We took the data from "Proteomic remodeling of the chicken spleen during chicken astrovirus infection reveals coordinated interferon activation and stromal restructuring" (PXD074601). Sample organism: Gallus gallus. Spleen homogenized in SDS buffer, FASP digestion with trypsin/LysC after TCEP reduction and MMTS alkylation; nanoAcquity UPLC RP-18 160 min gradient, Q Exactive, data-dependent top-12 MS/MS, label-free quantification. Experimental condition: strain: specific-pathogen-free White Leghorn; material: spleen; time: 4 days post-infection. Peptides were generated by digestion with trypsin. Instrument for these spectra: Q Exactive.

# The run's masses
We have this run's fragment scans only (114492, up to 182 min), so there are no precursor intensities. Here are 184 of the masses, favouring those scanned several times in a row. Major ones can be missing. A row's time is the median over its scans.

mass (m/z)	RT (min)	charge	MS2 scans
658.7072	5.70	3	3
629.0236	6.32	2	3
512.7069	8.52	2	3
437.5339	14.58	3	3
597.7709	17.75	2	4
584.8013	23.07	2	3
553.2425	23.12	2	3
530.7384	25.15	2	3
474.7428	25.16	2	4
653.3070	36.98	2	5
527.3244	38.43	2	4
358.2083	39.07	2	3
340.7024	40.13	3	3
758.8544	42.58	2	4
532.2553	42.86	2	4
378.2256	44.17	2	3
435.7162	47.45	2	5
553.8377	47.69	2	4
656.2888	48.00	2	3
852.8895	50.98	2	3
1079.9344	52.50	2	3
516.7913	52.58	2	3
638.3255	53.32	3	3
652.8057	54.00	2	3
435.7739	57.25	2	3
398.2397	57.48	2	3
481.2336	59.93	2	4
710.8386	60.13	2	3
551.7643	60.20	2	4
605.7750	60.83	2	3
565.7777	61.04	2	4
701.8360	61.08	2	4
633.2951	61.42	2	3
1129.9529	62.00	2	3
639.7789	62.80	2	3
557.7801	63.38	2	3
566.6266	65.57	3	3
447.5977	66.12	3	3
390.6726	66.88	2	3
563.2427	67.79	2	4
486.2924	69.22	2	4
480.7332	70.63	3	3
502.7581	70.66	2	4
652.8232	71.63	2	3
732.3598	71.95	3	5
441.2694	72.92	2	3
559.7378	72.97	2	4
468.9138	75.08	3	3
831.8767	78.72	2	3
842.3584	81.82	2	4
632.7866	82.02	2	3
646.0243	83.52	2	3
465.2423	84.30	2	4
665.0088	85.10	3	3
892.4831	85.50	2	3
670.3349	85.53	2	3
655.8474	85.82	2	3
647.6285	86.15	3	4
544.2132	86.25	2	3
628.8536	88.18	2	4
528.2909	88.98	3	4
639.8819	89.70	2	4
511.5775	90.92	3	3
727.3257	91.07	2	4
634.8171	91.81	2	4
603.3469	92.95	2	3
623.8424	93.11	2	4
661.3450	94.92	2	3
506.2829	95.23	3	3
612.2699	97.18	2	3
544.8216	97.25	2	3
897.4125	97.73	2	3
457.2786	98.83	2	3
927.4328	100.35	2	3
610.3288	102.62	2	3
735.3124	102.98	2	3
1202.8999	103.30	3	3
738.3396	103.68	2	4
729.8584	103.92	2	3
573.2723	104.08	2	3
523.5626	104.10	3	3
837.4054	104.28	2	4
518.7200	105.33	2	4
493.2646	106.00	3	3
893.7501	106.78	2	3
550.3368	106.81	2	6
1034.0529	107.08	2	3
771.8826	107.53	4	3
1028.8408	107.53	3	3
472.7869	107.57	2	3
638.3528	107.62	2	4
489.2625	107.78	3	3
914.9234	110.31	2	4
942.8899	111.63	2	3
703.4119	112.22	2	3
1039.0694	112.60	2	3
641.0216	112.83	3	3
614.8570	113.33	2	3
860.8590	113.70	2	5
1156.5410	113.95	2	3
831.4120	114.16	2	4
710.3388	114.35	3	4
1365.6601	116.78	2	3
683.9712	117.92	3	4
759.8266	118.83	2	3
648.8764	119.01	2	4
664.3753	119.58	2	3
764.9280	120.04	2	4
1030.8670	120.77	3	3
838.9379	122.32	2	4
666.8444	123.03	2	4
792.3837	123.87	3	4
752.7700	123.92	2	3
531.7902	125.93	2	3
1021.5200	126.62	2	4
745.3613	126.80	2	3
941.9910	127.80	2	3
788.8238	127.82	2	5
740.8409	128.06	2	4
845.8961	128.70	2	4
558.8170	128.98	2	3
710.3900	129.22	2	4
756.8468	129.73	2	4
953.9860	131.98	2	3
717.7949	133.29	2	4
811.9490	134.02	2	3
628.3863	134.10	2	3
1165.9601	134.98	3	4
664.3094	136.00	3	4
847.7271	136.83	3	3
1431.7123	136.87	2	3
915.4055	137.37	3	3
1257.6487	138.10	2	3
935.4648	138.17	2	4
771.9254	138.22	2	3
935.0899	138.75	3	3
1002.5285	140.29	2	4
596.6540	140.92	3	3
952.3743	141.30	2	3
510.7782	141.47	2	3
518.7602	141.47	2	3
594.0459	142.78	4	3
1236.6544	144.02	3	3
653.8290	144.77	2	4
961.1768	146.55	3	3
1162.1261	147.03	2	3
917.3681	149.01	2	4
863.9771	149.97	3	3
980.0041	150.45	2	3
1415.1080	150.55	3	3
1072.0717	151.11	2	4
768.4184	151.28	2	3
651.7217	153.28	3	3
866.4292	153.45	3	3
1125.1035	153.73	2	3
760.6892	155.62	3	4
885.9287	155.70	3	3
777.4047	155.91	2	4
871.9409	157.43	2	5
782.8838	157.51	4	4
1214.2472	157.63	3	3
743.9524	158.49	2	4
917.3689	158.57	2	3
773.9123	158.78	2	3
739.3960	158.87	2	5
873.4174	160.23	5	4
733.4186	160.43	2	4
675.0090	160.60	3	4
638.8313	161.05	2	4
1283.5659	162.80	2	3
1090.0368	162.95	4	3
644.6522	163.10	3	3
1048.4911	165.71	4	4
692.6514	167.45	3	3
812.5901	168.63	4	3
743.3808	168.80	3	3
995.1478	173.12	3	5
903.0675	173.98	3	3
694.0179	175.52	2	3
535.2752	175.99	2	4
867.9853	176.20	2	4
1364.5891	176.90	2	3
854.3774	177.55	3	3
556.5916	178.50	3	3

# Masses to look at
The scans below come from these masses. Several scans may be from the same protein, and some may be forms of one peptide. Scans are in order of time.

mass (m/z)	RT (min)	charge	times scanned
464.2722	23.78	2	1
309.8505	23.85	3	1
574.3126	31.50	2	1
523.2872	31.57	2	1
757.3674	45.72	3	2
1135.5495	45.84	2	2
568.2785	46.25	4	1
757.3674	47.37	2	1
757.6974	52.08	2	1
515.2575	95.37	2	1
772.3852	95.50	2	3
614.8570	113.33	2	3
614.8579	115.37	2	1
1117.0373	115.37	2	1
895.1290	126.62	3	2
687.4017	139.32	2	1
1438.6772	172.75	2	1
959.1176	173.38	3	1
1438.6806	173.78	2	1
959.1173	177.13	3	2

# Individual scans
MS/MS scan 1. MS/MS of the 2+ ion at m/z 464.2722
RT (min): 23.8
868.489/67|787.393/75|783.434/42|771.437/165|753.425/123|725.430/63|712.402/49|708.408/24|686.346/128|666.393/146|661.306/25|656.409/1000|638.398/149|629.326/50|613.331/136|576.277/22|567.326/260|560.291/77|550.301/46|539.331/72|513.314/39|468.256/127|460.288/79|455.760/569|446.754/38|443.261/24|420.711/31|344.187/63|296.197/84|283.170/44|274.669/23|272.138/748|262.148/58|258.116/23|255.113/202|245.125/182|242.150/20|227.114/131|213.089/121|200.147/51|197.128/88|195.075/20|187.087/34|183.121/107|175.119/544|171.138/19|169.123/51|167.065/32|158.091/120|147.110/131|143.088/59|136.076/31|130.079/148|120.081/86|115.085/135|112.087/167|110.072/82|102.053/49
Leading candidate: RDPVVVSR
Chance of being right: 0.99
Fragment ions:
868.489/67 <none>|787.393/75 <none>|783.434/42 <none>|771.437/165 <y7>|753.425/123 <b7>|725.430/63 <a7>|712.402/49 <none>|708.408/24 <none>|686.346/128 <none>|666.393/146 <b6>|661.306/25 <none>|656.409/1000 <y6>|638.398/149 <y6-H2O>|629.326/50 <none>|613.331/136 <none>|576.277/22 <none>|567.326/260 <b5>|560.291/77 <none>|550.301/46 <b5-NH3>|539.331/72 <a5>|513.314/39 <none>|468.256/127 <b4>|460.288/79 <y4>|455.760/569 <parent-NH3²⁺>|446.754/38 <none>|443.261/24 <y4-NH3>|420.711/31 <none>|344.187/63 <none>|296.197/84 <internal-PVV>|283.170/44 <none>|274.669/23 <none>|272.138/748 <b2>|262.148/58 <y2>|258.116/23 <none>|255.113/202 <none>|245.125/182 <y2-NH3>|242.150/20 <none>|227.114/131 <none>|213.089/121 <internal-DP>|200.147/51 <none>|197.128/88 <internal-PV>|195.075/20 <none>|187.087/34 <none>|183.121/107 <none>|175.119/544 <y1>|171.138/19 <none>|169.123/51 <none>|167.065/32 <none>|158.091/120 <y1-NH3>|147.110/131 <none>|143.088/59 <none>|136.076/31 <none>|130.079/148 <none>|120.081/86 <none>|115.085/135 <none>|112.087/167 <Imm-R-NH3>|110.072/82 <none>|102.053/49 <none>

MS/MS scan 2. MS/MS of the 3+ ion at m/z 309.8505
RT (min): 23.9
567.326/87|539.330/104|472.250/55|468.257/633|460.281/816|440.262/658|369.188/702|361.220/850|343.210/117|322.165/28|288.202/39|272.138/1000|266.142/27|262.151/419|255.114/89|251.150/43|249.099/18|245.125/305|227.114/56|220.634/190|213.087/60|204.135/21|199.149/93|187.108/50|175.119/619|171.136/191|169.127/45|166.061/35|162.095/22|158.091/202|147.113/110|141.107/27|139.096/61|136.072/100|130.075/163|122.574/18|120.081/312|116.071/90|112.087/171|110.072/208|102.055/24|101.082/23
The same neutral mass as scan 1, at another charge and at about the same time. Recurring here: scan 1's b2, b4, b5, y1 and y2.
Leading candidate: RDPVVVSR
Chance of being right: 0.99
Fragment ions:
567.326/87 <b5>|539.330/104 <a5>|472.250/55 <none>|468.257/633 <b4>|460.281/816 <none>|440.262/658 <a4>|369.188/702 <b3>|361.220/850 <y3>|343.210/117 <y3-H2O>|322.165/28 <none>|288.202/39 <none>|272.138/1000 <b2>|266.142/27 <none>|262.151/419 <y2>|255.114/89 <none>|251.150/43 <none>|249.099/18 <none>|245.125/305 <y2-NH3>|227.114/56 <none>|220.634/190 <none>|213.087/60 <internal-DP>|204.135/21 <none>|199.149/93 <none>|187.108/50 <internal-VS>|175.119/619 <y1>|171.136/191 <none>|169.127/45 <none>|166.061/35 <none>|162.095/22 <none>|158.091/202 <y1-NH3>|147.113/110 <none>|141.107/27 <none>|139.096/61 <none>|136.072/100 <none>|130.075/163 <none>|122.574/18 <y2-H2O²⁺>|120.081/312 <none>|116.071/90 <none>|112.087/171 <Imm-R-NH3>|110.072/208 <none>|102.055/24 <none>|101.082/23 <none>

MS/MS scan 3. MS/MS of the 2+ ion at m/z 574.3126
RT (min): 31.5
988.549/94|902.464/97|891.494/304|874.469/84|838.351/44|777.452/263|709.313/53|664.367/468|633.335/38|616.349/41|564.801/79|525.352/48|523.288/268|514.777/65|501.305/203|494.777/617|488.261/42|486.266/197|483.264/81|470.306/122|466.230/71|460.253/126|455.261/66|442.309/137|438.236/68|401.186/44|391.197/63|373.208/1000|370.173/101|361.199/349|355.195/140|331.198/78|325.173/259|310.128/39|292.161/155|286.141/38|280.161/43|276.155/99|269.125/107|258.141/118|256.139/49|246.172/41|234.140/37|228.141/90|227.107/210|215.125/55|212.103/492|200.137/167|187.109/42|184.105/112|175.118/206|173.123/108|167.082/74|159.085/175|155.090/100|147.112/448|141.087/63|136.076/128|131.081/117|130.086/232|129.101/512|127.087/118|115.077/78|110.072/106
Leading candidate: TGPNIYKPEK at M+1
Chance of being right: 0.99
Fragment ions:
988.549/94 <y8>|902.464/97 <none>|891.494/304 <y7>|874.469/84 <y7-NH3>|838.351/44 <none>|777.452/263 <y6>|709.313/53 <none>|664.367/468 <y5>|633.335/38 <none>|616.349/41 <internal-PNIYK>|564.801/79 <none>|525.352/48 <none>|523.288/268 <y9²⁺>|514.777/65 <y9-NH3²⁺>|501.305/203 <y4>|494.777/617 <y8²⁺>|488.261/42 <none>|486.266/197 <y8-NH3²⁺>|483.264/81 <none>|470.306/122 <none>|466.230/71 <b5-NH3>|460.253/126 <none>|455.261/66 <none>|442.309/137 <none>|438.236/68 <none>|401.186/44 <none>|391.197/63 <internal-NIY>|373.208/1000 <y3>|370.173/101 <b4>|361.199/349 <none>|355.195/140 <y3-H2O>|331.198/78 <none>|325.173/259 <none>|310.128/39 <none>|292.161/155 <none>|286.141/38 <none>|280.161/43 <none>|276.155/99 <y2>|269.125/107 <internal-GPN>|258.141/118 <none>|256.139/49 <none>|246.172/41 <none>|234.140/37 <none>|228.141/90 <none>|227.107/210 <none>|215.125/55 <none>|212.103/492 <internal-PN>|200.137/167 <none>|187.109/42 <none>|184.105/112 <none>|175.118/206 <none>|173.123/108 <none>|167.082/74 <none>|159.085/175 <none>|155.090/100 <none>|147.112/448 <y1>|141.087/63 <none>|136.076/128 <Imm-Y>|131.081/117 <a2>|130.086/232 <y1-NH3>|129.101/512 <y1-H2O>|127.087/118 <none>|115.077/78 <none>|110.072/106 <none>

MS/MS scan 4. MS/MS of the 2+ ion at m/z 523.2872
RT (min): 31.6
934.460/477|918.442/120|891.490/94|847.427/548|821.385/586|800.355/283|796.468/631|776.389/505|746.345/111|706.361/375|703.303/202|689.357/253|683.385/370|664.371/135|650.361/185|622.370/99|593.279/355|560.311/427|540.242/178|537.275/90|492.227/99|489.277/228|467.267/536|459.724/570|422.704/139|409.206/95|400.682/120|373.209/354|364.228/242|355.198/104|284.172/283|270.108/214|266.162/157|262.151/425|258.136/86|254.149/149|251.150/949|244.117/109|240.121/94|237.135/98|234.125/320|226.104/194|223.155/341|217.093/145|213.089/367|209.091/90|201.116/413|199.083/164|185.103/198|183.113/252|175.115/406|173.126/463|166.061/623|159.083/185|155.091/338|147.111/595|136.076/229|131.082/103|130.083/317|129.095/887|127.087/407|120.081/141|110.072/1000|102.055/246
Leading candidate: GPNIYKPEK
Chance of being right: 0.45
Fragment ions:
934.460/477 <none>|918.442/120 <none>|891.490/94 <y7>|847.427/548 <none>|821.385/586 <none>|800.355/283 <none>|796.468/631 <none>|776.389/505 <none>|746.345/111 <none>|706.361/375 <none>|703.303/202 <none>|689.357/253 <none>|683.385/370 <none>|664.371/135 <y5>|650.361/185 <none>|622.370/99 <none>|593.279/355 <none>|560.311/427 <none>|540.242/178 <none>|537.275/90 <none>|492.227/99 <none>|489.277/228 <none>|467.267/536 <none>|459.724/570 <none>|422.704/139 <none>|409.206/95 <none>|400.682/120 <none>|373.209/354 <y3>|364.228/242 <none>|355.198/104 <y3-H2O>|284.172/283 <none>|270.108/214 <none>|266.162/157 <none>|262.151/425 <none>|258.136/86 <none>|254.149/149 <none>|251.150/949 <none>|244.117/109 <none>|240.121/94 <none>|237.135/98 <none>|234.125/320 <none>|226.104/194 <none>|223.155/341 <none>|217.093/145 <none>|213.089/367 <none>|209.091/90 <none>|201.116/413 <none>|199.083/164 <none>|185.103/198 <none>|183.113/252 <none>|175.115/406 <none>|173.126/463 <none>|166.061/623 <none>|159.083/185 <none>|155.091/338 <none>|147.111/595 <y1>|136.076/229 <Imm-Y>|131.082/103 <none>|130.083/317 <none>|129.095/887 <none>|127.087/407 <a2>|120.081/141 <none>|110.072/1000 <none>|102.055/246 <Imm-E>

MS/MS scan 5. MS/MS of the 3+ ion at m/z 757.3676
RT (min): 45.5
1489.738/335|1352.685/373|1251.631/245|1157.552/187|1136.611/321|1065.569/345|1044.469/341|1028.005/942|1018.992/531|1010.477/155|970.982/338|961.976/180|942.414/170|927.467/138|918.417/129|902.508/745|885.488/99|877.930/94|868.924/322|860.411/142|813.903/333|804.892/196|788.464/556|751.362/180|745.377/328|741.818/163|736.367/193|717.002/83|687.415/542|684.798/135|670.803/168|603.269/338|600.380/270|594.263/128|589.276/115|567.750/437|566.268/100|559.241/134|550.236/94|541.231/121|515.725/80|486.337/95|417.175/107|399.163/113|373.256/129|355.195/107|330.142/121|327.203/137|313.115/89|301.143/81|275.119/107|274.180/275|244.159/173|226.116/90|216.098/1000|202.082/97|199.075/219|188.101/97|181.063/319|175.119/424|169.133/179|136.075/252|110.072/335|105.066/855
Leading candidate: SQNSVQHHTDAYNTSNLVVR
Chance of being right: 0.99
Fragment ions:
1489.738/335 <y13>|1352.685/373 <y12>|1251.631/245 <y11>|1157.552/187 <none>|1136.611/321 <y10>|1065.569/345 <y9>|1044.469/341 <none>|1028.005/942 <y18²⁺>|1018.992/531 <y18-H2O²⁺>|1010.477/155 <none>|970.982/338 <y17²⁺>|961.976/180 <y17-H2O²⁺>|942.414/170 <none>|927.467/138 <y16²⁺>|918.417/129 <b8>|902.508/745 <y8>|885.488/99 <y8-NH3>|877.930/94 <y15²⁺>|868.924/322 <y15-H2O²⁺>|860.411/142 <none>|813.903/333 <y14²⁺>|804.892/196 <y14-H2O²⁺>|788.464/556 <y7>|751.362/180 <parent-H2O³⁺>|745.377/328 <y13²⁺>|741.818/163 <b13²⁺>|736.367/193 <y13-H2O²⁺>|717.002/83 <none>|687.415/542 <y6>|684.798/135 <b12²⁺>|670.803/168 <none>|603.269/338 <b11²⁺>|600.380/270 <y5>|594.263/128 <b11-H2O²⁺>|589.276/115 <none>|567.750/437 <b10²⁺>|566.268/100 <none>|559.241/134 <b10-NH3²⁺>|550.236/94 <none>|541.231/121 <none>|515.725/80 <none>|486.337/95 <y4>|417.175/107 <b4>|399.163/113 <b4-H2O>|373.256/129 <y3>|355.195/107 <none>|330.142/121 <b3>|327.203/137 <internal-NLV>|313.115/89 <b3-NH3>|301.143/81 <none>|275.119/107 <none>|274.180/275 <none>|244.159/173 <none>|226.116/90 <none>|216.098/1000 <b2>|202.082/97 <internal-NS>|199.075/219 <none>|188.101/97 <a2>|181.063/319 <none>|175.119/424 <y1>|169.133/179 <none>|136.075/252 <Imm-Y>|110.072/335 <Imm-H>|105.066/855 <none>

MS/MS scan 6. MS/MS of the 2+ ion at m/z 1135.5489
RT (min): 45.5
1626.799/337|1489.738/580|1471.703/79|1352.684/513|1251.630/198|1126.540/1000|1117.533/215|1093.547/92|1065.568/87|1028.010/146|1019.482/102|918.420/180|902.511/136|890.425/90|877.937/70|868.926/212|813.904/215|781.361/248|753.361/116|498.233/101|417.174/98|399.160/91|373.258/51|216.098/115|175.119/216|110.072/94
The same neutral mass as scan 5, at another charge and at about the same time. Recurring here: that scan's y8, y9, y11, y12, y13, y14²⁺, y15²⁺ and y18²⁺.
Leading candidate: SQNSVQHHTDAYNTSNLVVR
Chance of being right: 0.99
Fragment ions:
1626.799/337 <y14>|1489.738/580 <y13>|1471.703/79 <none>|1352.684/513 <y12>|1251.630/198 <y11>|1126.540/1000 <parent-H2O²⁺>|1117.533/215 <none>|1093.547/92 <none>|1065.568/87 <y9>|1028.010/146 <y18²⁺>|1019.482/102 <b9>|918.420/180 <b8>|902.511/136 <y8>|890.425/90 <a8>|877.937/70 <y15²⁺>|868.926/212 <y15-H2O²⁺>|813.904/215 <y14²⁺>|781.361/248 <b7>|753.361/116 <a7>|498.233/101 <b5-H2O>|417.174/98 <b4>|399.160/91 <b4-H2O>|373.258/51 <y3>|216.098/115 <b2>|175.119/216 <y1>|110.072/94 <Imm-H>

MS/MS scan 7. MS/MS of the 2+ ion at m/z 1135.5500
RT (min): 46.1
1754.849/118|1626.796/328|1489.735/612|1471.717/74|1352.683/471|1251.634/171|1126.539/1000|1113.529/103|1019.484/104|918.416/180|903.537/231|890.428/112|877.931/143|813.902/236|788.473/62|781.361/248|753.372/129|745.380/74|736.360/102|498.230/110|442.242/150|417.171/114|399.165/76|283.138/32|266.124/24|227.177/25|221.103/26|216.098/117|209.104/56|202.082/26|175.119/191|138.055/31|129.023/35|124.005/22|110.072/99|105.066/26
Same precursor as scan 6. Recurring here: that scan's b8, y1, y11, y12, y13, y14, y14²⁺ and y15²⁺.
Leading candidate: SQNSVQHHTDAYNTSNLVVR
Chance of being right: 0.90
Fragment ions:
1754.849/118 <y15>|1626.796/328 <y14>|1489.735/612 <y13>|1471.717/74 <y13-H2O>|1352.683/471 <y12>|1251.634/171 <y11>|1126.539/1000 <parent-H2O²⁺>|1113.529/103 <none>|1019.484/104 <none>|918.416/180 <b8>|903.537/231 <none>|890.428/112 <a8>|877.931/143 <y15²⁺>|813.902/236 <y14²⁺>|788.473/62 <y7>|781.361/248 <b7>|753.372/129 <none>|745.380/74 <y13²⁺>|736.360/102 <y13-H2O²⁺>|498.230/110 <b5-H2O>|442.242/150 <none>|417.171/114 <b4>|399.165/76 <b4-H2O>|283.138/32 <none>|266.124/24 <internal-QH>|227.177/25 <none>|221.103/26 <none>|216.098/117 <b2>|209.104/56 <none>|202.082/26 <internal-NS>|175.119/191 <y1>|138.055/31 <none>|129.023/35 <none>|124.005/22 <none>|110.072/99 <Imm-H>|105.066/26 <none>

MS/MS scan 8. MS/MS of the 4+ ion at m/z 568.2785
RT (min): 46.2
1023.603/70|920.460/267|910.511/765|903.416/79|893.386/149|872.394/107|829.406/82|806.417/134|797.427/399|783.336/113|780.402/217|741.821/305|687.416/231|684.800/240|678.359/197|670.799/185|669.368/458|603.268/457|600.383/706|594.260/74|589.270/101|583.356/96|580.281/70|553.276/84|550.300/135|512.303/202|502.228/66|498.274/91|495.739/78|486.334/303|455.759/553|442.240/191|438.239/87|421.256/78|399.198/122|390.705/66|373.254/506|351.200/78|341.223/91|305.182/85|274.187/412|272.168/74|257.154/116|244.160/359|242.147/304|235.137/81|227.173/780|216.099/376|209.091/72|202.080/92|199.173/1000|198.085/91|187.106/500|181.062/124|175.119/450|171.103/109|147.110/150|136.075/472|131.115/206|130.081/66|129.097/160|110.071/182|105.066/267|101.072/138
The same neutral mass as scan 6, in a different charge state. Recurring here: that scan's b2, y1 and y3.
Leading candidate: SQNSVQHHTDAYNTSNLVVR
Chance of being right: 0.99
Fragment ions:
1023.603/70 <none>|920.460/267 <none>|910.511/765 <none>|903.416/79 <none>|893.386/149 <none>|872.394/107 <none>|829.406/82 <none>|806.417/134 <none>|797.427/399 <none>|783.336/113 <b14-H2O²⁺>|780.402/217 <none>|741.821/305 <b13²⁺>|687.416/231 <y6>|684.800/240 <b12²⁺>|678.359/197 <none>|670.799/185 <none>|669.368/458 <none>|603.268/457 <b11²⁺>|600.383/706 <y5>|594.260/74 <b11-H2O²⁺>|589.270/101 <none>|583.356/96 <y5-NH3>|580.281/70 <none>|553.276/84 <none>|550.300/135 <none>|512.303/202 <none>|502.228/66 <none>|498.274/91 <none>|495.739/78 <none>|486.334/303 <none>|455.759/553 <none>|442.240/191 <none>|438.239/87 <none>|421.256/78 <none>|399.198/122 <none>|390.705/66 <none>|373.254/506 <y3>|351.200/78 <none>|341.223/91 <none>|305.182/85 <none>|274.187/412 <y2>|272.168/74 <none>|257.154/116 <none>|244.160/359 <none>|242.147/304 <none>|235.137/81 <none>|227.173/780 <none>|216.099/376 <b2>|209.091/72 <none>|202.080/92 <none>|199.173/1000 <none>|198.085/91 <b2-H2O>|187.106/500 <none>|181.062/124 <none>|175.119/450 <y1>|171.103/109 <none>|147.110/150 <none>|136.075/472 <Imm-Y>|131.115/206 <none>|130.081/66 <none>|129.097/160 <none>|110.071/182 <Imm-H>|105.066/267 <none>|101.072/138 <Imm-Q>

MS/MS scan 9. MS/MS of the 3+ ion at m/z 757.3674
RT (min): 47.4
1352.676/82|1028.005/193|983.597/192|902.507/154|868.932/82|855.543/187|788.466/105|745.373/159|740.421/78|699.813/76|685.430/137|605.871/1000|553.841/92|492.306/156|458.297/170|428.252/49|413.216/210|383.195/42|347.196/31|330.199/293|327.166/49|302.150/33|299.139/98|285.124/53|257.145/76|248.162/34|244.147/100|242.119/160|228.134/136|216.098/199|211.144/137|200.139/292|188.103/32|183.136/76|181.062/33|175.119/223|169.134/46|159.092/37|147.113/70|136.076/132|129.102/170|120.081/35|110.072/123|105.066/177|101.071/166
Same precursor as scan 5, but 2 min later. Shared peaks include that scan's b2, y1, y7, y8, y12, y13²⁺ and y18²⁺.
Leading candidate: SQNSVQHHTDAYNTSNLVVR
Chance of being right: 0.90
Fragment ions:
1352.676/82 <y12>|1028.005/193 <y18²⁺>|983.597/192 <none>|902.507/154 <y8>|868.932/82 <y15-H2O²⁺>|855.543/187 <none>|788.466/105 <y7>|745.373/159 <y13²⁺>|740.421/78 <none>|699.813/76 <none>|685.430/137 <none>|605.871/1000 <none>|553.841/92 <none>|492.306/156 <none>|458.297/170 <none>|428.252/49 <none>|413.216/210 <none>|383.195/42 <none>|347.196/31 <none>|330.199/293 <none>|327.166/49 <none>|302.150/33 <a3>|299.139/98 <none>|285.124/53 <none>|257.145/76 <none>|248.162/34 <none>|244.147/100 <none>|242.119/160 <none>|228.134/136 <none>|216.098/199 <b2>|211.144/137 <none>|200.139/292 <none>|188.103/32 <a2>|183.136/76 <none>|181.062/33 <none>|175.119/223 <y1>|169.134/46 <none>|159.092/37 <none>|147.113/70 <none>|136.076/132 <Imm-Y>|129.102/170 <none>|120.081/35 <none>|110.072/123 <Imm-H>|105.066/177 <none>|101.071/166 <Imm-Q>

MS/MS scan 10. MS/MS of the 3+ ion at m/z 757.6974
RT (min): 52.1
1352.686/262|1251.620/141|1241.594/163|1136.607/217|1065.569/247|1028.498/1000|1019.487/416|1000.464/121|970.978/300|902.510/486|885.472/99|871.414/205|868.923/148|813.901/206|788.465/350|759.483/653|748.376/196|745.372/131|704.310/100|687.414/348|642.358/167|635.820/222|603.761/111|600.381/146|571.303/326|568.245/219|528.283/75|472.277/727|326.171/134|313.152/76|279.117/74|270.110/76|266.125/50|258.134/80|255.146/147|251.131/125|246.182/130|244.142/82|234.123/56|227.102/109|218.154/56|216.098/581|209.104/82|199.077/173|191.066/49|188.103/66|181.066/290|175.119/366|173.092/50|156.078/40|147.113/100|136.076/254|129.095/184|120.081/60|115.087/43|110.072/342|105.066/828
Relative to scan 7, this peptide measures about 0.98 Da heavier. The peaks in common include that scan's b2, y1, y7, y11, y12, y13²⁺ and y14²⁺.
Leading candidate: SQN[+0.9840]SVQHHTDAYNTSNLVVR
Chance of being right: 0.98
Fragment ions:
1352.686/262 <y12>|1251.620/141 <y11>|1241.594/163 <none>|1136.607/217 <y10>|1065.569/247 <y9>|1028.498/1000 <y18²⁺>|1019.487/416 <y18-H2O²⁺>|1000.464/121 <none>|970.978/300 <y17²⁺>|902.510/486 <y8>|885.472/99 <y8-NH3>|871.414/205 <none>|868.923/148 <y15-H2O²⁺>|813.901/206 <y14²⁺>|788.465/350 <y7>|759.483/653 <none>|748.376/196 <none>|745.372/131 <y13²⁺>|704.310/100 <none>|687.414/348 <y6>|642.358/167 <none>|635.820/222 <none>|603.761/111 <b11²⁺>|600.381/146 <y5>|571.303/326 <none>|568.245/219 <b10²⁺>|528.283/75 <none>|472.277/727 <none>|326.171/134 <none>|313.152/76 <none>|279.117/74 <none>|270.110/76 <none>|266.125/50 <internal-QH>|258.134/80 <none>|255.146/147 <none>|251.131/125 <none>|246.182/130 <none>|244.142/82 <none>|234.123/56 <none>|227.102/109 <none>|218.154/56 <none>|216.098/581 <b2>|209.104/82 <none>|199.077/173 <none>|191.066/49 <none>|188.103/66 <a2>|181.066/290 <none>|175.119/366 <y1>|173.092/50 <none>|156.078/40 <none>|147.113/100 <none>|136.076/254 <Imm-Y>|129.095/184 <none>|120.081/60 <none>|115.087/43 <none>|110.072/342 <Imm-H>|105.066/828 <none>

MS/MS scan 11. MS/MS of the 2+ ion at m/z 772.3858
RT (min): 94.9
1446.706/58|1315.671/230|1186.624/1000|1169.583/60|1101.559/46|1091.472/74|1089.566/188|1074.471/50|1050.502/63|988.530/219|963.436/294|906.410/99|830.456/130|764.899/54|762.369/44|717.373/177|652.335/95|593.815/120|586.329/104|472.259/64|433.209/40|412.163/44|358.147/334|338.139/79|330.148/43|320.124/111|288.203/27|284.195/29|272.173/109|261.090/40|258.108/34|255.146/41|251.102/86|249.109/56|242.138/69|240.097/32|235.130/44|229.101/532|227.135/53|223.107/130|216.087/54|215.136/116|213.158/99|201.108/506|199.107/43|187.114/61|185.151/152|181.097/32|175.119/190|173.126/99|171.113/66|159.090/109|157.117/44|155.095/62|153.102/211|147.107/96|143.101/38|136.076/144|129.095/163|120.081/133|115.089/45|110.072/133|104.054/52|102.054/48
Leading candidate: PMEPTGTLMSLNPR
Chance of being right: 0.99
Fragment ions:
1446.706/58 <y13>|1315.671/230 <y12>|1186.624/1000 <y11>|1169.583/60 <y11-NH3>|1101.559/46 <none>|1091.472/74 <none>|1089.566/188 <y10>|1074.471/50 <none>|1050.502/63 <none>|988.530/219 <y9>|963.436/294 <none>|906.410/99 <none>|830.456/130 <y7>|764.899/54 <none>|762.369/44 <none>|717.373/177 <y6>|652.335/95 <none>|593.815/120 <y11²⁺>|586.329/104 <y5>|472.259/64 <none>|433.209/40 <internal-TLMS>|412.163/44 <none>|358.147/334 <b3>|338.139/79 <none>|330.148/43 <a3>|320.124/111 <none>|288.203/27 <none>|284.195/29 <none>|272.173/109 <y2>|261.090/40 <internal-ME>|258.108/34 <none>|255.146/41 <y2-NH3>|251.102/86 <none>|249.109/56 <none>|242.138/69 <none>|240.097/32 <none>|235.130/44 <none>|229.101/532 <b2>|227.135/53 <none>|223.107/130 <none>|216.087/54 <none>|215.136/116 <none>|213.158/99 <none>|201.108/506 <a2>|199.107/43 <internal-PT>|187.114/61 <none>|185.151/152 <none>|181.097/32 <internal-PT-H2O>|175.119/190 <y1>|173.126/99 <none>|171.113/66 <internal-PT-CO>|159.090/109 <none>|157.117/44 <none>|155.095/62 <none>|153.102/211 <none>|147.107/96 <none>|143.101/38 <none>|136.076/144 <none>|129.095/163 <none>|120.081/133 <none>|115.089/45 <none>|110.072/133 <none>|104.054/52 <Imm-M>|102.054/48 <Imm-E>

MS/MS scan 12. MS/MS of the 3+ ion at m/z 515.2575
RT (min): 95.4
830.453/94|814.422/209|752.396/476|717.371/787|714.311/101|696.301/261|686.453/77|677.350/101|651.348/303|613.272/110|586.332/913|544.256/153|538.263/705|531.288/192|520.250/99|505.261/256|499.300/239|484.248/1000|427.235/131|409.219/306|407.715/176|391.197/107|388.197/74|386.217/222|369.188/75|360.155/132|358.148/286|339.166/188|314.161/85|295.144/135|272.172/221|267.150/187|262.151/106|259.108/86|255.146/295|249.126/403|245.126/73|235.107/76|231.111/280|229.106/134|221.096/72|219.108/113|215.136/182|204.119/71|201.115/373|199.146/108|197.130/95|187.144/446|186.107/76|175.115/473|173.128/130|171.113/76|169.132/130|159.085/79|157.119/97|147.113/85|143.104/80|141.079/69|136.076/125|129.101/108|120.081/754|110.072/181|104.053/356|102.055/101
The same neutral mass as scan 11, at another charge and at about the same time. Recurring here: scan 11's b3, y2, y5, y6 and y7.
Leading candidate: PMEPTGTLMSLNPR
Chance of being right: 0.99
Fragment ions:
830.453/94 <y7>|814.422/209 <none>|752.396/476 <none>|717.371/787 <y6>|714.311/101 <b7>|696.301/261 <b7-H2O>|686.453/77 <none>|677.350/101 <none>|651.348/303 <none>|613.272/110 <b6>|586.332/913 <y5>|544.256/153 <none>|538.263/705 <none>|531.288/192 <none>|520.250/99 <none>|505.261/256 <none>|499.300/239 <y4>|484.248/1000 <none>|427.235/131 <none>|409.219/306 <none>|407.715/176 <none>|391.197/107 <none>|388.197/74 <none>|386.217/222 <y3>|369.188/75 <y3-NH3>|360.155/132 <none>|358.148/286 <b3>|339.166/188 <none>|314.161/85 <none>|295.144/135 <none>|272.172/221 <y2>|267.150/187 <none>|262.151/106 <none>|259.108/86 <none>|255.146/295 <y2-NH3>|249.126/403 <none>|245.126/73 <none>|235.107/76 <none>|231.111/280 <none>|229.106/134 <none>|221.096/72 <none>|219.108/113 <none>|215.136/182 <none>|204.119/71 <none>|201.115/373 <none>|199.146/108 <none>|197.130/95 <none>|187.144/446 <none>|186.107/76 <none>|175.115/473 <none>|173.128/130 <none>|171.113/76 <none>|169.132/130 <none>|159.085/79 <none>|157.119/97 <none>|147.113/85 <none>|143.104/80 <none>|141.079/69 <none>|136.076/125 <none>|129.101/108 <none>|120.081/754 <none>|110.072/181 <none>|104.053/356 <Imm-M>|102.055/101 <Imm-E>

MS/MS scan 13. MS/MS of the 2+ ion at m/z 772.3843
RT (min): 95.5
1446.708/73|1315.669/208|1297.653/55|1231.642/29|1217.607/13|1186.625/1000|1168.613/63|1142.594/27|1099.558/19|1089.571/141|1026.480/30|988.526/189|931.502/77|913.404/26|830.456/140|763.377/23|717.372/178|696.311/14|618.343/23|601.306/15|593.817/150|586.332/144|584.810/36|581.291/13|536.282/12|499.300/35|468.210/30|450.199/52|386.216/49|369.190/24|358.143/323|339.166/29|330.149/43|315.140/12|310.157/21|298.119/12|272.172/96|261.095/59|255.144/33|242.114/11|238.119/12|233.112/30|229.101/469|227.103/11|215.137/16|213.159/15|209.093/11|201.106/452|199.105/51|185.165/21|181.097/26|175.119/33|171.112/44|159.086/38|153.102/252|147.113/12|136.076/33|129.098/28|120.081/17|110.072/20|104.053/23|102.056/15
The same precursor as scan 11. Recurring here: that scan's y6, y7, y9, y10, y11, y11²⁺, y12 and y13.
Leading candidate: PMEPTGTLMSLNPR
Chance of being right: 0.99
Fragment ions:
1446.708/73 <y13>|1315.669/208 <y12>|1297.653/55 <y12-H2O>|1231.642/29 <none>|1217.607/13 <none>|1186.625/1000 <y11>|1168.613/63 <y11-H2O>|1142.594/27 <none>|1099.558/19 <none>|1089.571/141 <y10>|1026.480/30 <none>|988.526/189 <y9>|931.502/77 <y8>|913.404/26 <none>|830.456/140 <y7>|763.377/23 <parent-H2O²⁺>|717.372/178 <y6>|696.311/14 <none>|618.343/23 <none>|601.306/15 <internal-PTGTLM>|593.817/150 <y11²⁺>|586.332/144 <y5>|584.810/36 <y11-H2O²⁺>|581.291/13 <none>|536.282/12 <y10-H2O²⁺>|499.300/35 <y4>|468.210/30 <none>|450.199/52 <none>|386.216/49 <y3>|369.190/24 <y3-NH3>|358.143/323 <b3>|339.166/29 <none>|330.149/43 <a3>|315.140/12 <none>|310.157/21 <none>|298.119/12 <none>|272.172/96 <y2>|261.095/59 <none>|255.144/33 <y2-NH3>|242.114/11 <none>|238.119/12 <none>|233.112/30 <none>|229.101/469 <b2>|227.103/11 <internal-EP>|215.137/16 <internal-TL>|213.159/15 <none>|209.093/11 <internal-EP-H2O>|201.106/452 <a2>|199.105/51 <none>|185.165/21 <none>|181.097/26 <none>|175.119/33 <y1>|171.112/44 <none>|159.086/38 <none>|153.102/252 <none>|147.113/12 <none>|136.076/33 <none>|129.098/28 <none>|120.081/17 <none>|110.072/20 <none>|104.053/23 <Imm-M>|102.056/15 <Imm-E>

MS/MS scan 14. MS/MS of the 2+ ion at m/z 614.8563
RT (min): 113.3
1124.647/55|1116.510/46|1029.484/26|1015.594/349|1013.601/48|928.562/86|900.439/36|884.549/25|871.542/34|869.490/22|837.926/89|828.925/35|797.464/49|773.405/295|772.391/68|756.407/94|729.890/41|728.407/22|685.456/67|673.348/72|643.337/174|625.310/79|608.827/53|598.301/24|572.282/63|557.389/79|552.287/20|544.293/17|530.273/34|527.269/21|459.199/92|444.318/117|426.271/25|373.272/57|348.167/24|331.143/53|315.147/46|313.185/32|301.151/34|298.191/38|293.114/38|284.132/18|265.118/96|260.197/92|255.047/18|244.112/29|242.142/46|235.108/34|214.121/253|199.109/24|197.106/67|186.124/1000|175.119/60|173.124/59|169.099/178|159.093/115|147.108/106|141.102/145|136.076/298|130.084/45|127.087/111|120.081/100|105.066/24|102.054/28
Leading candidate: NVSGWQIAIIK
Chance of being right: 0.99
Fragment ions:
1124.647/55 <none>|1116.510/46 <none>|1029.484/26 <none>|1015.594/349 <y9>|1013.601/48 <none>|928.562/86 <y8>|900.439/36 <none>|884.549/25 <none>|871.542/34 <y7>|869.490/22 <none>|837.926/89 <none>|828.925/35 <none>|797.464/49 <none>|773.405/295 <none>|772.391/68 <none>|756.407/94 <none>|729.890/41 <none>|728.407/22 <none>|685.456/67 <y6>|673.348/72 <none>|643.337/174 <none>|625.310/79 <none>|608.827/53 <none>|598.301/24 <none>|572.282/63 <none>|557.389/79 <none>|552.287/20 <none>|544.293/17 <none>|530.273/34 <none>|527.269/21 <none>|459.199/92 <internal-SGWQ>|444.318/117 <y4>|426.271/25 <internal-QIAI>|373.272/57 <none>|348.167/24 <none>|331.143/53 <internal-SGW>|315.147/46 <none>|313.185/32 <internal-QIA>|301.151/34 <b3>|298.191/38 <none>|293.114/38 <none>|284.132/18 <none>|265.118/96 <none>|260.197/92 <y2>|255.047/18 <none>|244.112/29 <none>|242.142/46 <none>|235.108/34 <none>|214.121/253 <b2>|199.109/24 <none>|197.106/67 <none>|186.124/1000 <a2>|175.119/60 <none>|173.124/59 <none>|169.099/178 <none>|159.093/115 <Imm-W>|147.108/106 <none>|141.102/145 <none>|136.076/298 <none>|130.084/45 <y1-NH3>|127.087/111 <none>|120.081/100 <none>|105.066/24 <none>|102.054/28 <none>

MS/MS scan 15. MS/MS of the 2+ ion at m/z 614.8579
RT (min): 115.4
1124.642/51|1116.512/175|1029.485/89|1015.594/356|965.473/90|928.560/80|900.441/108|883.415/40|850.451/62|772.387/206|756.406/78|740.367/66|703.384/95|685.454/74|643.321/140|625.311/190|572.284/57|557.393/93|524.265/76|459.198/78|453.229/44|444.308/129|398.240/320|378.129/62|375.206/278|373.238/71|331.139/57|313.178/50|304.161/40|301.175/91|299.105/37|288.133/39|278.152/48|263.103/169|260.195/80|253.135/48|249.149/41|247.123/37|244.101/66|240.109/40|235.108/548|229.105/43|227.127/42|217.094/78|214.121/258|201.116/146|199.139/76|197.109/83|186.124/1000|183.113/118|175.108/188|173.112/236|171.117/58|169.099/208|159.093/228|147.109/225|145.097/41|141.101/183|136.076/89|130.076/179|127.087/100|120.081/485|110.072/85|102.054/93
The same precursor as scan 14, but 2 min later. Shared peaks include that scan's b2, y2, y6, y8 and y9.
Leading candidate: NVSGWQIAIIK
Chance of being right: 0.98
Fragment ions:
1124.642/51 <none>|1116.512/175 <none>|1029.485/89 <none>|1015.594/356 <y9>|965.473/90 <none>|928.560/80 <y8>|900.441/108 <none>|883.415/40 <none>|850.451/62 <none>|772.387/206 <none>|756.406/78 <none>|740.367/66 <none>|703.384/95 <none>|685.454/74 <y6>|643.321/140 <none>|625.311/190 <none>|572.284/57 <none>|557.393/93 <y5>|524.265/76 <none>|459.198/78 <internal-SGWQ>|453.229/44 <none>|444.308/129 <none>|398.240/320 <none>|378.129/62 <none>|375.206/278 <none>|373.238/71 <none>|331.139/57 <internal-SGW>|313.178/50 <none>|304.161/40 <none>|301.175/91 <none>|299.105/37 <none>|288.133/39 <none>|278.152/48 <none>|263.103/169 <none>|260.195/80 <y2>|253.135/48 <none>|249.149/41 <none>|247.123/37 <none>|244.101/66 <none>|240.109/40 <none>|235.108/548 <none>|229.105/43 <none>|227.127/42 <none>|217.094/78 <none>|214.121/258 <b2>|201.116/146 <none>|199.139/76 <none>|197.109/83 <none>|186.124/1000 <a2>|183.113/118 <none>|175.108/188 <none>|173.112/236 <none>|171.117/58 <none>|169.099/208 <none>|159.093/228 <Imm-W>|147.109/225 <none>|145.097/41 <none>|141.101/183 <none>|136.076/89 <none>|130.076/179 <none>|127.087/100 <none>|120.081/485 <none>|110.072/85 <none>|102.054/93 <none>
Apparently also in the isolation window: DFDFSQLPMK (2+, m/z 614.29): 263.103: b2; 278.152: y2; 375.206: y3; 378.129: b3; 850.451: y7; 965.473: y8

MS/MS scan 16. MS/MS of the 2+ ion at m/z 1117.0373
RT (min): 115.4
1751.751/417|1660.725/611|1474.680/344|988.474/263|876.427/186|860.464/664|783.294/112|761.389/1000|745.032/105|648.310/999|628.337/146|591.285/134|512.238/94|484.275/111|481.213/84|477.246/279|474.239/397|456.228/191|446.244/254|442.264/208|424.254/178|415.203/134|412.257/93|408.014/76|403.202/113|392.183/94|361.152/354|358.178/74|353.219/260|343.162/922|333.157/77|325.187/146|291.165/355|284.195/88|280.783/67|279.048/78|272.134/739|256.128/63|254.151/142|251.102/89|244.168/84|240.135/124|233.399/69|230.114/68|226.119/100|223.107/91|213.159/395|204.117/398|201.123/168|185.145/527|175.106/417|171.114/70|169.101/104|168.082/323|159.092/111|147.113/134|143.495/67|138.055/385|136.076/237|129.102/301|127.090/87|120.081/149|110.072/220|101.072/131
Leading candidate: AMSALVN[+0.9840]ANDDNGVVLGNWSGK
Chance of being right: 0.60
Also possible: AMSALVNANDDNGVVLGNWSGK at M+1 (0.25); AMSALVNANDDN[+0.9840]GVVLGNWSGK (0.05)
Deamidation and a 13C precursor both add about 1 Da.
Fragment ions, taking the likeliest candidate:
1751.751/417 <none>|1660.725/611 <y16>|1474.680/344 <y14>|988.474/263 <none>|876.427/186 <none>|860.464/664 <y8>|783.294/112 <none>|761.389/1000 <y7>|745.032/105 <none>|648.310/999 <y6>|628.337/146 <none>|591.285/134 <y5>|512.238/94 <none>|484.275/111 <none>|481.213/84 <none>|477.246/279 <y4>|474.239/397 <b5>|456.228/191 <b5-H2O>|446.244/254 <a5>|442.264/208 <none>|424.254/178 <none>|415.203/134 <none>|412.257/93 <none>|408.014/76 <none>|403.202/113 <internal-MSAL>|392.183/94 <none>|361.152/354 <b4>|358.178/74 <none>|353.219/260 <none>|343.162/922 <none>|333.157/77 <a4>|325.187/146 <none>|291.165/355 <y3>|284.195/88 <internal-ALV>|280.783/67 <none>|279.048/78 <none>|272.134/739 <none>|256.128/63 <none>|254.151/142 <none>|251.102/89 <none>|244.168/84 <none>|240.135/124 <none>|233.399/69 <none>|230.114/68 <none>|226.119/100 <none>|223.107/91 <none>|213.159/395 <none>|204.117/398 <none>|201.123/168 <none>|185.145/527 <none>|175.106/417 <none>|171.114/70 <none>|169.101/104 <none>|168.082/323 <none>|159.092/111 <Imm-W>|147.113/134 <y1>|143.495/67 <none>|138.055/385 <none>|136.076/237 <none>|129.102/301 <y1-H2O>|127.090/87 <none>|120.081/149 <none>|110.072/220 <none>|101.072/131 <none>

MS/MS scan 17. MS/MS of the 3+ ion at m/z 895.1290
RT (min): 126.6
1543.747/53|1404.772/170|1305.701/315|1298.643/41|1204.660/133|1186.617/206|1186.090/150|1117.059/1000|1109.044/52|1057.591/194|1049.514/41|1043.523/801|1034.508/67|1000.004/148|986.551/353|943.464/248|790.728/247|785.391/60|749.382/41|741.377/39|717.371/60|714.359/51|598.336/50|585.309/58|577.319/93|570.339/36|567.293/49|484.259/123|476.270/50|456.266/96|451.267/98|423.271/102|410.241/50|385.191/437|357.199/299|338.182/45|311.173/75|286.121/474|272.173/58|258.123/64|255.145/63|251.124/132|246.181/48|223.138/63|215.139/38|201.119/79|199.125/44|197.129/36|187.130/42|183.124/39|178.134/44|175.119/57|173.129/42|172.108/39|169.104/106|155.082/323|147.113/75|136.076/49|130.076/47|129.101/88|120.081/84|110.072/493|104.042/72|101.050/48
Relative to scan 11, the neutral mass is about 1139.61 Da heavier. Shared peaks include that scan's y1, y2, y6 and y11.
Leading candidate: LSLHFSIGERPMEPTGTLMSLNPR
Chance of being right: 0.90
Fragment ions:
1543.747/53 <y14>|1404.772/170 <none>|1305.701/315 <none>|1298.643/41 <y12-NH3>|1204.660/133 <none>|1186.617/206 <y11>|1186.090/150 <none>|1117.059/1000 <y20²⁺>|1109.044/52 <none>|1057.591/194 <none>|1049.514/41 <b19²⁺>|1043.523/801 <y19²⁺>|1034.508/67 <y19-H2O²⁺>|1000.004/148 <y18²⁺>|986.551/353 <none>|943.464/248 <y17²⁺>|790.728/247 <y21³⁺>|785.391/60 <none>|749.382/41 <b13²⁺>|741.377/39 <none>|717.371/60 <y6>|714.359/51 <none>|598.336/50 <b5>|585.309/58 <y11-NH3²⁺>|577.319/93 <none>|570.339/36 <a5>|567.293/49 <none>|484.259/123 <none>|476.270/50 <none>|456.266/96 <none>|451.267/98 <b4>|423.271/102 <a4>|410.241/50 <none>|385.191/437 <none>|357.199/299 <none>|338.182/45 <internal-SLH>|311.173/75 <none>|286.121/474 <none>|272.173/58 <y2>|258.123/64 <none>|255.145/63 <y2-NH3>|251.124/132 <none>|246.181/48 <none>|223.138/63 <none>|215.139/38 <internal-TL>|201.119/79 <none>|199.125/44 <none>|197.129/36 <internal-TL-H2O>|187.130/42 <none>|183.124/39 <none>|178.134/44 <none>|175.119/57 <y1>|173.129/42 <a2>|172.108/39 <none>|169.104/106 <none>|155.082/323 <none>|147.113/75 <none>|136.076/49 <none>|130.076/47 <none>|129.101/88 <none>|120.081/84 <Imm-F>|110.072/493 <Imm-H>|104.042/72 <none>|101.050/48 <none>

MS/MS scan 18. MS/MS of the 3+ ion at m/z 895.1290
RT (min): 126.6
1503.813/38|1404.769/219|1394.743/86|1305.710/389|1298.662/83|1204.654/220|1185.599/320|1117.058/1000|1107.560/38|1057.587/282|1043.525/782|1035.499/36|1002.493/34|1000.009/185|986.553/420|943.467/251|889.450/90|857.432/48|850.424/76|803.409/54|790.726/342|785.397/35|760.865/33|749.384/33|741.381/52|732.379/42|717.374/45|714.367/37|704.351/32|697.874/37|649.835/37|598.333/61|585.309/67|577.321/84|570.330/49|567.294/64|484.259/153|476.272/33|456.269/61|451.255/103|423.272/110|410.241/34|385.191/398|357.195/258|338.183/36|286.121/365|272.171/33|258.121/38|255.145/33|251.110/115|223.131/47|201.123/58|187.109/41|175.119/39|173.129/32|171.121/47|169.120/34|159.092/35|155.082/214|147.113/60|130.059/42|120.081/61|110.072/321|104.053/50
The same precursor as scan 17 and at about the same time. Recurring here: scan 17's y1, y2, y6, y17²⁺, y18²⁺, y19²⁺, y20²⁺ and y21³⁺.
Leading candidate: LSLHFSIGERPMEPTGTLMSLNPR
Chance of being right: 0.90
Fragment ions:
1503.813/38 <none>|1404.769/219 <none>|1394.743/86 <none>|1305.710/389 <none>|1298.662/83 <none>|1204.654/220 <none>|1185.599/320 <y21²⁺>|1117.058/1000 <y20²⁺>|1107.560/38 <none>|1057.587/282 <none>|1043.525/782 <y19²⁺>|1035.499/36 <none>|1002.493/34 <none>|1000.009/185 <y18²⁺>|986.553/420 <none>|943.467/251 <y17²⁺>|889.450/90 <parent-NH3³⁺>|857.432/48 <y23³⁺>|850.424/76 <y15²⁺>|803.409/54 <none>|790.726/342 <y21³⁺>|785.397/35 <none>|760.865/33 <none>|749.384/33 <b13²⁺>|741.381/52 <none>|732.379/42 <none>|717.374/45 <y6>|714.367/37 <none>|704.351/32 <none>|697.874/37 <none>|649.835/37 <none>|598.333/61 <b5>|585.309/67 <y11-NH3²⁺>|577.321/84 <none>|570.330/49 <none>|567.294/64 <none>|484.259/153 <none>|476.272/33 <none>|456.269/61 <none>|451.255/103 <none>|423.272/110 <none>|410.241/34 <none>|385.191/398 <none>|357.195/258 <none>|338.183/36 <internal-SLH>|286.121/365 <none>|272.171/33 <y2>|258.121/38 <none>|255.145/33 <y2-NH3>|251.110/115 <none>|223.131/47 <none>|201.123/58 <b2>|187.109/41 <none>|175.119/39 <y1>|173.129/32 <a2>|171.121/47 <none>|169.120/34 <none>|159.092/35 <none>|155.082/214 <none>|147.113/60 <none>|130.059/42 <none>|120.081/61 <Imm-F>|110.072/321 <Imm-H>|104.053/50 <Imm-M>

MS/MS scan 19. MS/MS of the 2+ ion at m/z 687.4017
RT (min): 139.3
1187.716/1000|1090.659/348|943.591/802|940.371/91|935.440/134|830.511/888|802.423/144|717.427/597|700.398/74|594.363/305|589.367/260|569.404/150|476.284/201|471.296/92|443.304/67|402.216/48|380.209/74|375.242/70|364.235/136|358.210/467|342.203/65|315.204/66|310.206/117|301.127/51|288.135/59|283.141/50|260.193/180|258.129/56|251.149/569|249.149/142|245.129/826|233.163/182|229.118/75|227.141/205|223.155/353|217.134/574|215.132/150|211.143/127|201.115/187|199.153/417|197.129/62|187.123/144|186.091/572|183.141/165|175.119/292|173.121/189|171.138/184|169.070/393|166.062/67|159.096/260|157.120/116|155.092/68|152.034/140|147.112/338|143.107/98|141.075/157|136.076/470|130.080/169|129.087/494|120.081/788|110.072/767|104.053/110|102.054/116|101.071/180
Leading candidate: GQPFLLQLTLSR at M+1
Chance of being right: 0.99
Fragment ions:
1187.716/1000 <y10>|1090.659/348 <y9>|943.591/802 <y8>|940.371/91 <none>|935.440/134 <none>|830.511/888 <y7>|802.423/144 <none>|717.427/597 <y6>|700.398/74 <y6-NH3>|594.363/305 <y10²⁺>|589.367/260 <y5>|569.404/150 <none>|476.284/201 <y4>|471.296/92 <internal-PFLL>|443.304/67 <none>|402.216/48 <none>|380.209/74 <none>|375.242/70 <none>|364.235/136 <none>|358.210/467 <y3-NH3>|342.203/65 <none>|315.204/66 <none>|310.206/117 <none>|301.127/51 <none>|288.135/59 <none>|283.141/50 <b3>|260.193/180 <none>|258.129/56 <none>|251.149/569 <none>|249.149/142 <none>|245.129/826 <y2-NH3>|233.163/182 <none>|229.118/75 <none>|227.141/205 <none>|223.155/353 <none>|217.134/574 <none>|215.132/150 <none>|211.143/127 <none>|201.115/187 <none>|199.153/417 <none>|197.129/62 <none>|187.123/144 <none>|186.091/572 <b2>|183.141/165 <none>|175.119/292 <y1>|173.121/189 <none>|171.138/184 <none>|169.070/393 <none>|166.062/67 <none>|159.096/260 <none>|157.120/116 <none>|155.092/68 <none>|152.034/140 <none>|147.112/338 <none>|143.107/98 <none>|141.075/157 <none>|136.076/470 <none>|130.080/169 <none>|129.087/494 <none>|120.081/788 <Imm-F>|110.072/767 <none>|104.053/110 <none>|102.054/116 <none>|101.071/180 <Imm-Q>

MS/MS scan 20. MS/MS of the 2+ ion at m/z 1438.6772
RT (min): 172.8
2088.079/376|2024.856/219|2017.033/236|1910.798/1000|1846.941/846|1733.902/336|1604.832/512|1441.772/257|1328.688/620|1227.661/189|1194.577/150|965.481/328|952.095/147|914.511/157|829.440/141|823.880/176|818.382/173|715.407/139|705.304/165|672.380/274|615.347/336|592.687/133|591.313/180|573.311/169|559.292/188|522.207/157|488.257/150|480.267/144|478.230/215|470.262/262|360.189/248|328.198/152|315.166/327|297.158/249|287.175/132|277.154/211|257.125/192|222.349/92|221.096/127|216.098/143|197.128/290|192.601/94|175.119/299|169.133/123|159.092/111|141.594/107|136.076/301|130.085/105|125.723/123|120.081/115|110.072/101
Leading candidate: NTVYLLFNPWC[+45.9877]EGDIVFLSNEAER at M+1
Chance of being right: 0.90
Fragment ions:
2088.079/376 <none>|2024.856/219 <none>|2017.033/236 <none>|1910.798/1000 <none>|1846.941/846 <none>|1733.902/336 <none>|1604.832/512 <none>|1441.772/257 <none>|1328.688/620 <none>|1227.661/189 <none>|1194.577/150 <none>|965.481/328 <none>|952.095/147 <none>|914.511/157 <none>|829.440/141 <none>|823.880/176 <none>|818.382/173 <none>|715.407/139 <none>|705.304/165 <none>|672.380/274 <none>|615.347/336 <none>|592.687/133 <none>|591.313/180 <b5>|573.311/169 <none>|559.292/188 <none>|522.207/157 <none>|488.257/150 <none>|480.267/144 <none>|478.230/215 <b4>|470.262/262 <none>|360.189/248 <none>|328.198/152 <none>|315.166/327 <b3>|297.158/249 <b3-H2O>|287.175/132 <a3>|277.154/211 <none>|257.125/192 <none>|222.349/92 <none>|221.096/127 <none>|216.098/143 <b2>|197.128/290 <none>|192.601/94 <none>|175.119/299 <y1>|169.133/123 <none>|159.092/111 <Imm-W>|141.594/107 <none>|136.076/301 <Imm-Y>|130.085/105 <none>|125.723/123 <none>|120.081/115 <Imm-F>|110.072/101 <none>

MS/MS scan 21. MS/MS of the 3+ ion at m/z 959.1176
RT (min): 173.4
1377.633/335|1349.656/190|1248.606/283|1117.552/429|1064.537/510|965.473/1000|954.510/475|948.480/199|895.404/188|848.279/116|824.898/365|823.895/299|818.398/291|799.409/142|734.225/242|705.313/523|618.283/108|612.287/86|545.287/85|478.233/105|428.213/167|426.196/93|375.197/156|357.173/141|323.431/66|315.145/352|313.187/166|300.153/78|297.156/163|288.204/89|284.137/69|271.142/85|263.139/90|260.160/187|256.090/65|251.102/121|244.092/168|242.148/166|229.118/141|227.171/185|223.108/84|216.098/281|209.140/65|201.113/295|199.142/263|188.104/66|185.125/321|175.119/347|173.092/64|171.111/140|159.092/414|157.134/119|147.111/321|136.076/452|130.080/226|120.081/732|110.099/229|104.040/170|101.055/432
Leading candidate: NTVYLLFNPWC[+45.9877]EGDIVFLSNEAER
Chance of being right: 0.90
Fragment ions:
1377.633/335 <none>|1349.656/190 <y12>|1248.606/283 <none>|1117.552/429 <none>|1064.537/510 <y9>|965.473/1000 <y8>|954.510/475 <none>|948.480/199 <b8-NH3>|895.404/188 <none>|848.279/116 <none>|824.898/365 <none>|823.895/299 <none>|818.398/291 <y7>|799.409/142 <none>|734.225/242 <internal-PWC[+45.9877]EGD>|705.313/523 <y6>|618.283/108 <y5>|612.287/86 <none>|545.287/85 <none>|478.233/105 <b4>|428.213/167 <none>|426.196/93 <none>|375.197/156 <y3>|357.173/141 <none>|323.431/66 <none>|315.145/352 <none>|313.187/166 <none>|300.153/78 <none>|297.156/163 <b3-H2O>|288.204/89 <none>|284.137/69 <internal-PW>|271.142/85 <none>|263.139/90 <internal-VY>|260.160/187 <none>|256.090/65 <none>|251.102/121 <none>|244.092/168 <internal-NE>|242.148/166 <none>|229.118/141 <internal-DI>|227.171/185 <none>|223.108/84 <none>|216.098/281 <b2>|209.140/65 <none>|201.113/295 <none>|199.142/263 <none>|188.104/66 <y3²⁺>|185.125/321 <none>|175.119/347 <y1>|173.092/64 <none>|171.111/140 <none>|159.092/414 <Imm-W>|157.134/119 <none>|147.111/321 <none>|136.076/452 <Imm-Y>|130.080/226 <none>|120.081/732 <Imm-F>|110.099/229 <none>|104.040/170 <none>|101.055/432 <none>

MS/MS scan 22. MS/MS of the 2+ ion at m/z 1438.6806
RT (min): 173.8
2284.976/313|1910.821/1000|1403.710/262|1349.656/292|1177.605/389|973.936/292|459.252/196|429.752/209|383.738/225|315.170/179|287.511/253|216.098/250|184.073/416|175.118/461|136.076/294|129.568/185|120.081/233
Leading candidate: NTVYLLFNPWC[+45.9877]EGDIVFLSNEAER at M+1
Chance of being right: 0.90
Fragment ions:
2284.976/313 <y19>|1910.821/1000 <y16>|1403.710/262 <none>|1349.656/292 <y12>|1177.605/389 <y10>|973.936/292 <none>|459.252/196 <none>|429.752/209 <none>|383.738/225 <none>|315.170/179 <b3>|287.511/253 <none>|216.098/250 <b2>|184.073/416 <none>|175.118/461 <y1>|136.076/294 <Imm-Y>|129.568/185 <none>|120.081/233 <Imm-F>

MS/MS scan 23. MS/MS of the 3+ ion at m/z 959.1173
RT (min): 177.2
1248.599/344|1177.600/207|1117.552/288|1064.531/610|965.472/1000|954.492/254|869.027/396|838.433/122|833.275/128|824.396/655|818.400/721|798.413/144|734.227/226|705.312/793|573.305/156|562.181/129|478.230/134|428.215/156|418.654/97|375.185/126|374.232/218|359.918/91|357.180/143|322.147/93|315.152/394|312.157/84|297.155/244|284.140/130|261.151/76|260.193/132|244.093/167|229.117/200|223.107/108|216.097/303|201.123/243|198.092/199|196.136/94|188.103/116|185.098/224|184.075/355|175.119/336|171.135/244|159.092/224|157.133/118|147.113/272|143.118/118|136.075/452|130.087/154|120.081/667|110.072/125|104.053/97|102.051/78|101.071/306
Same precursor as scan 21, but 4 min later. Recurring here: scan 21's b2, b4, y1, y3²⁺, y6, y7, y8 and y9.
Leading candidate: NTVYLLFNPWC[+45.9877]EGDIVFLSNEAER
Chance of being right: 0.90
Fragment ions:
1248.599/344 <none>|1177.600/207 <y10>|1117.552/288 <none>|1064.531/610 <y9>|965.472/1000 <y8>|954.492/254 <none>|869.027/396 <none>|838.433/122 <none>|833.275/128 <none>|824.396/655 <none>|818.400/721 <y7>|798.413/144 <none>|734.227/226 <internal-PWC[+45.9877]EGD>|705.312/793 <y6>|573.305/156 <b5-H2O>|562.181/129 <internal-PWC[+45.9877]E>|478.230/134 <b4>|428.215/156 <none>|418.654/97 <none>|375.185/126 <none>|374.232/218 <none>|359.918/91 <none>|357.180/143 <none>|322.147/93 <none>|315.152/394 <none>|312.157/84 <none>|297.155/244 <b3-H2O>|284.140/130 <internal-PW>|261.151/76 <none>|260.193/132 <none>|244.093/167 <internal-NE>|229.117/200 <internal-DI>|223.107/108 <none>|216.097/303 <b2>|201.123/243 <internal-TV>|198.092/199 <none>|196.136/94 <none>|188.103/116 <y3²⁺>|185.098/224 <none>|184.075/355 <none>|175.119/336 <y1>|171.135/244 <none>|159.092/224 <Imm-W>|157.133/118 <none>|147.113/272 <none>|143.118/118 <none>|136.075/452 <Imm-Y>|130.087/154 <none>|120.081/667 <Imm-F>|110.072/125 <none>|104.053/97 <none>|102.051/78 <none>|101.071/306 <none>

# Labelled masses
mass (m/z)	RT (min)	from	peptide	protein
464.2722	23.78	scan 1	RDPVVVSR	TGM4
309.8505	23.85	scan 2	RDPVVVSR	TGM4
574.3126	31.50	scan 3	TGPNIYKPEK at M+1	TGM4
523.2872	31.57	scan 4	GPNIYKPEK (only a guess)	TGM4, if the peptide is right
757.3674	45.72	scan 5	SQNSVQHHTDAYNTSNLVVR	TGM4
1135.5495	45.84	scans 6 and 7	SQNSVQHHTDAYNTSNLVVR	TGM4
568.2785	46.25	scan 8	SQNSVQHHTDAYNTSNLVVR	TGM4
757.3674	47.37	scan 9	SQNSVQHHTDAYNTSNLVVR	TGM4
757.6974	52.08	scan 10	SQN[+0.9840]SVQHHTDAYNTSNLVVR	TGM4
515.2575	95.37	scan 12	PMEPTGTLMSLNPR	TGM4
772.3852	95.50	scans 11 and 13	PMEPTGTLMSLNPR	TGM4
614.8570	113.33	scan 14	NVSGWQIAIIK	TGM4
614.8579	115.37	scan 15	NVSGWQIAIIK	TGM4
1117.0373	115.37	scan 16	AMSALVN[+0.9840]ANDDNGVVLGNWSGK (uncertain)	TGM4
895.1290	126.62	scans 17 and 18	LSLHFSIGERPMEPTGTLMSLNPR	TGM4
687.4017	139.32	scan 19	GQPFLLQLTLSR at M+1	TGM4
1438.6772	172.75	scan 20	NTVYLLFNPWC[+45.9877]EGDIVFLSNEAER at M+1	TGM4
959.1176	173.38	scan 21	NTVYLLFNPWC[+45.9877]EGDIVFLSNEAER	TGM4
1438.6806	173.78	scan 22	NTVYLLFNPWC[+45.9877]EGDIVFLSNEAER at M+1	TGM4
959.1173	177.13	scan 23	NTVYLLFNPWC[+45.9877]EGDIVFLSNEAER	TGM4

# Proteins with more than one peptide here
- Scans 1, 2, 3, 5, 6, 7, 8, 9, 10, 11, 12, 13, 14, 15, 16, 17, 18, 19, 20, 21, 22 and 23: 9 peptides of Protein-glutamine gamma-glutamyltransferase 4 (TGM4, A0A1D5P5P9). These scans cover residues 17-36, 38-49, 57-80, 84-94, 121-154 and 206-235 of its 709 residues. Scan 4 may belong here too.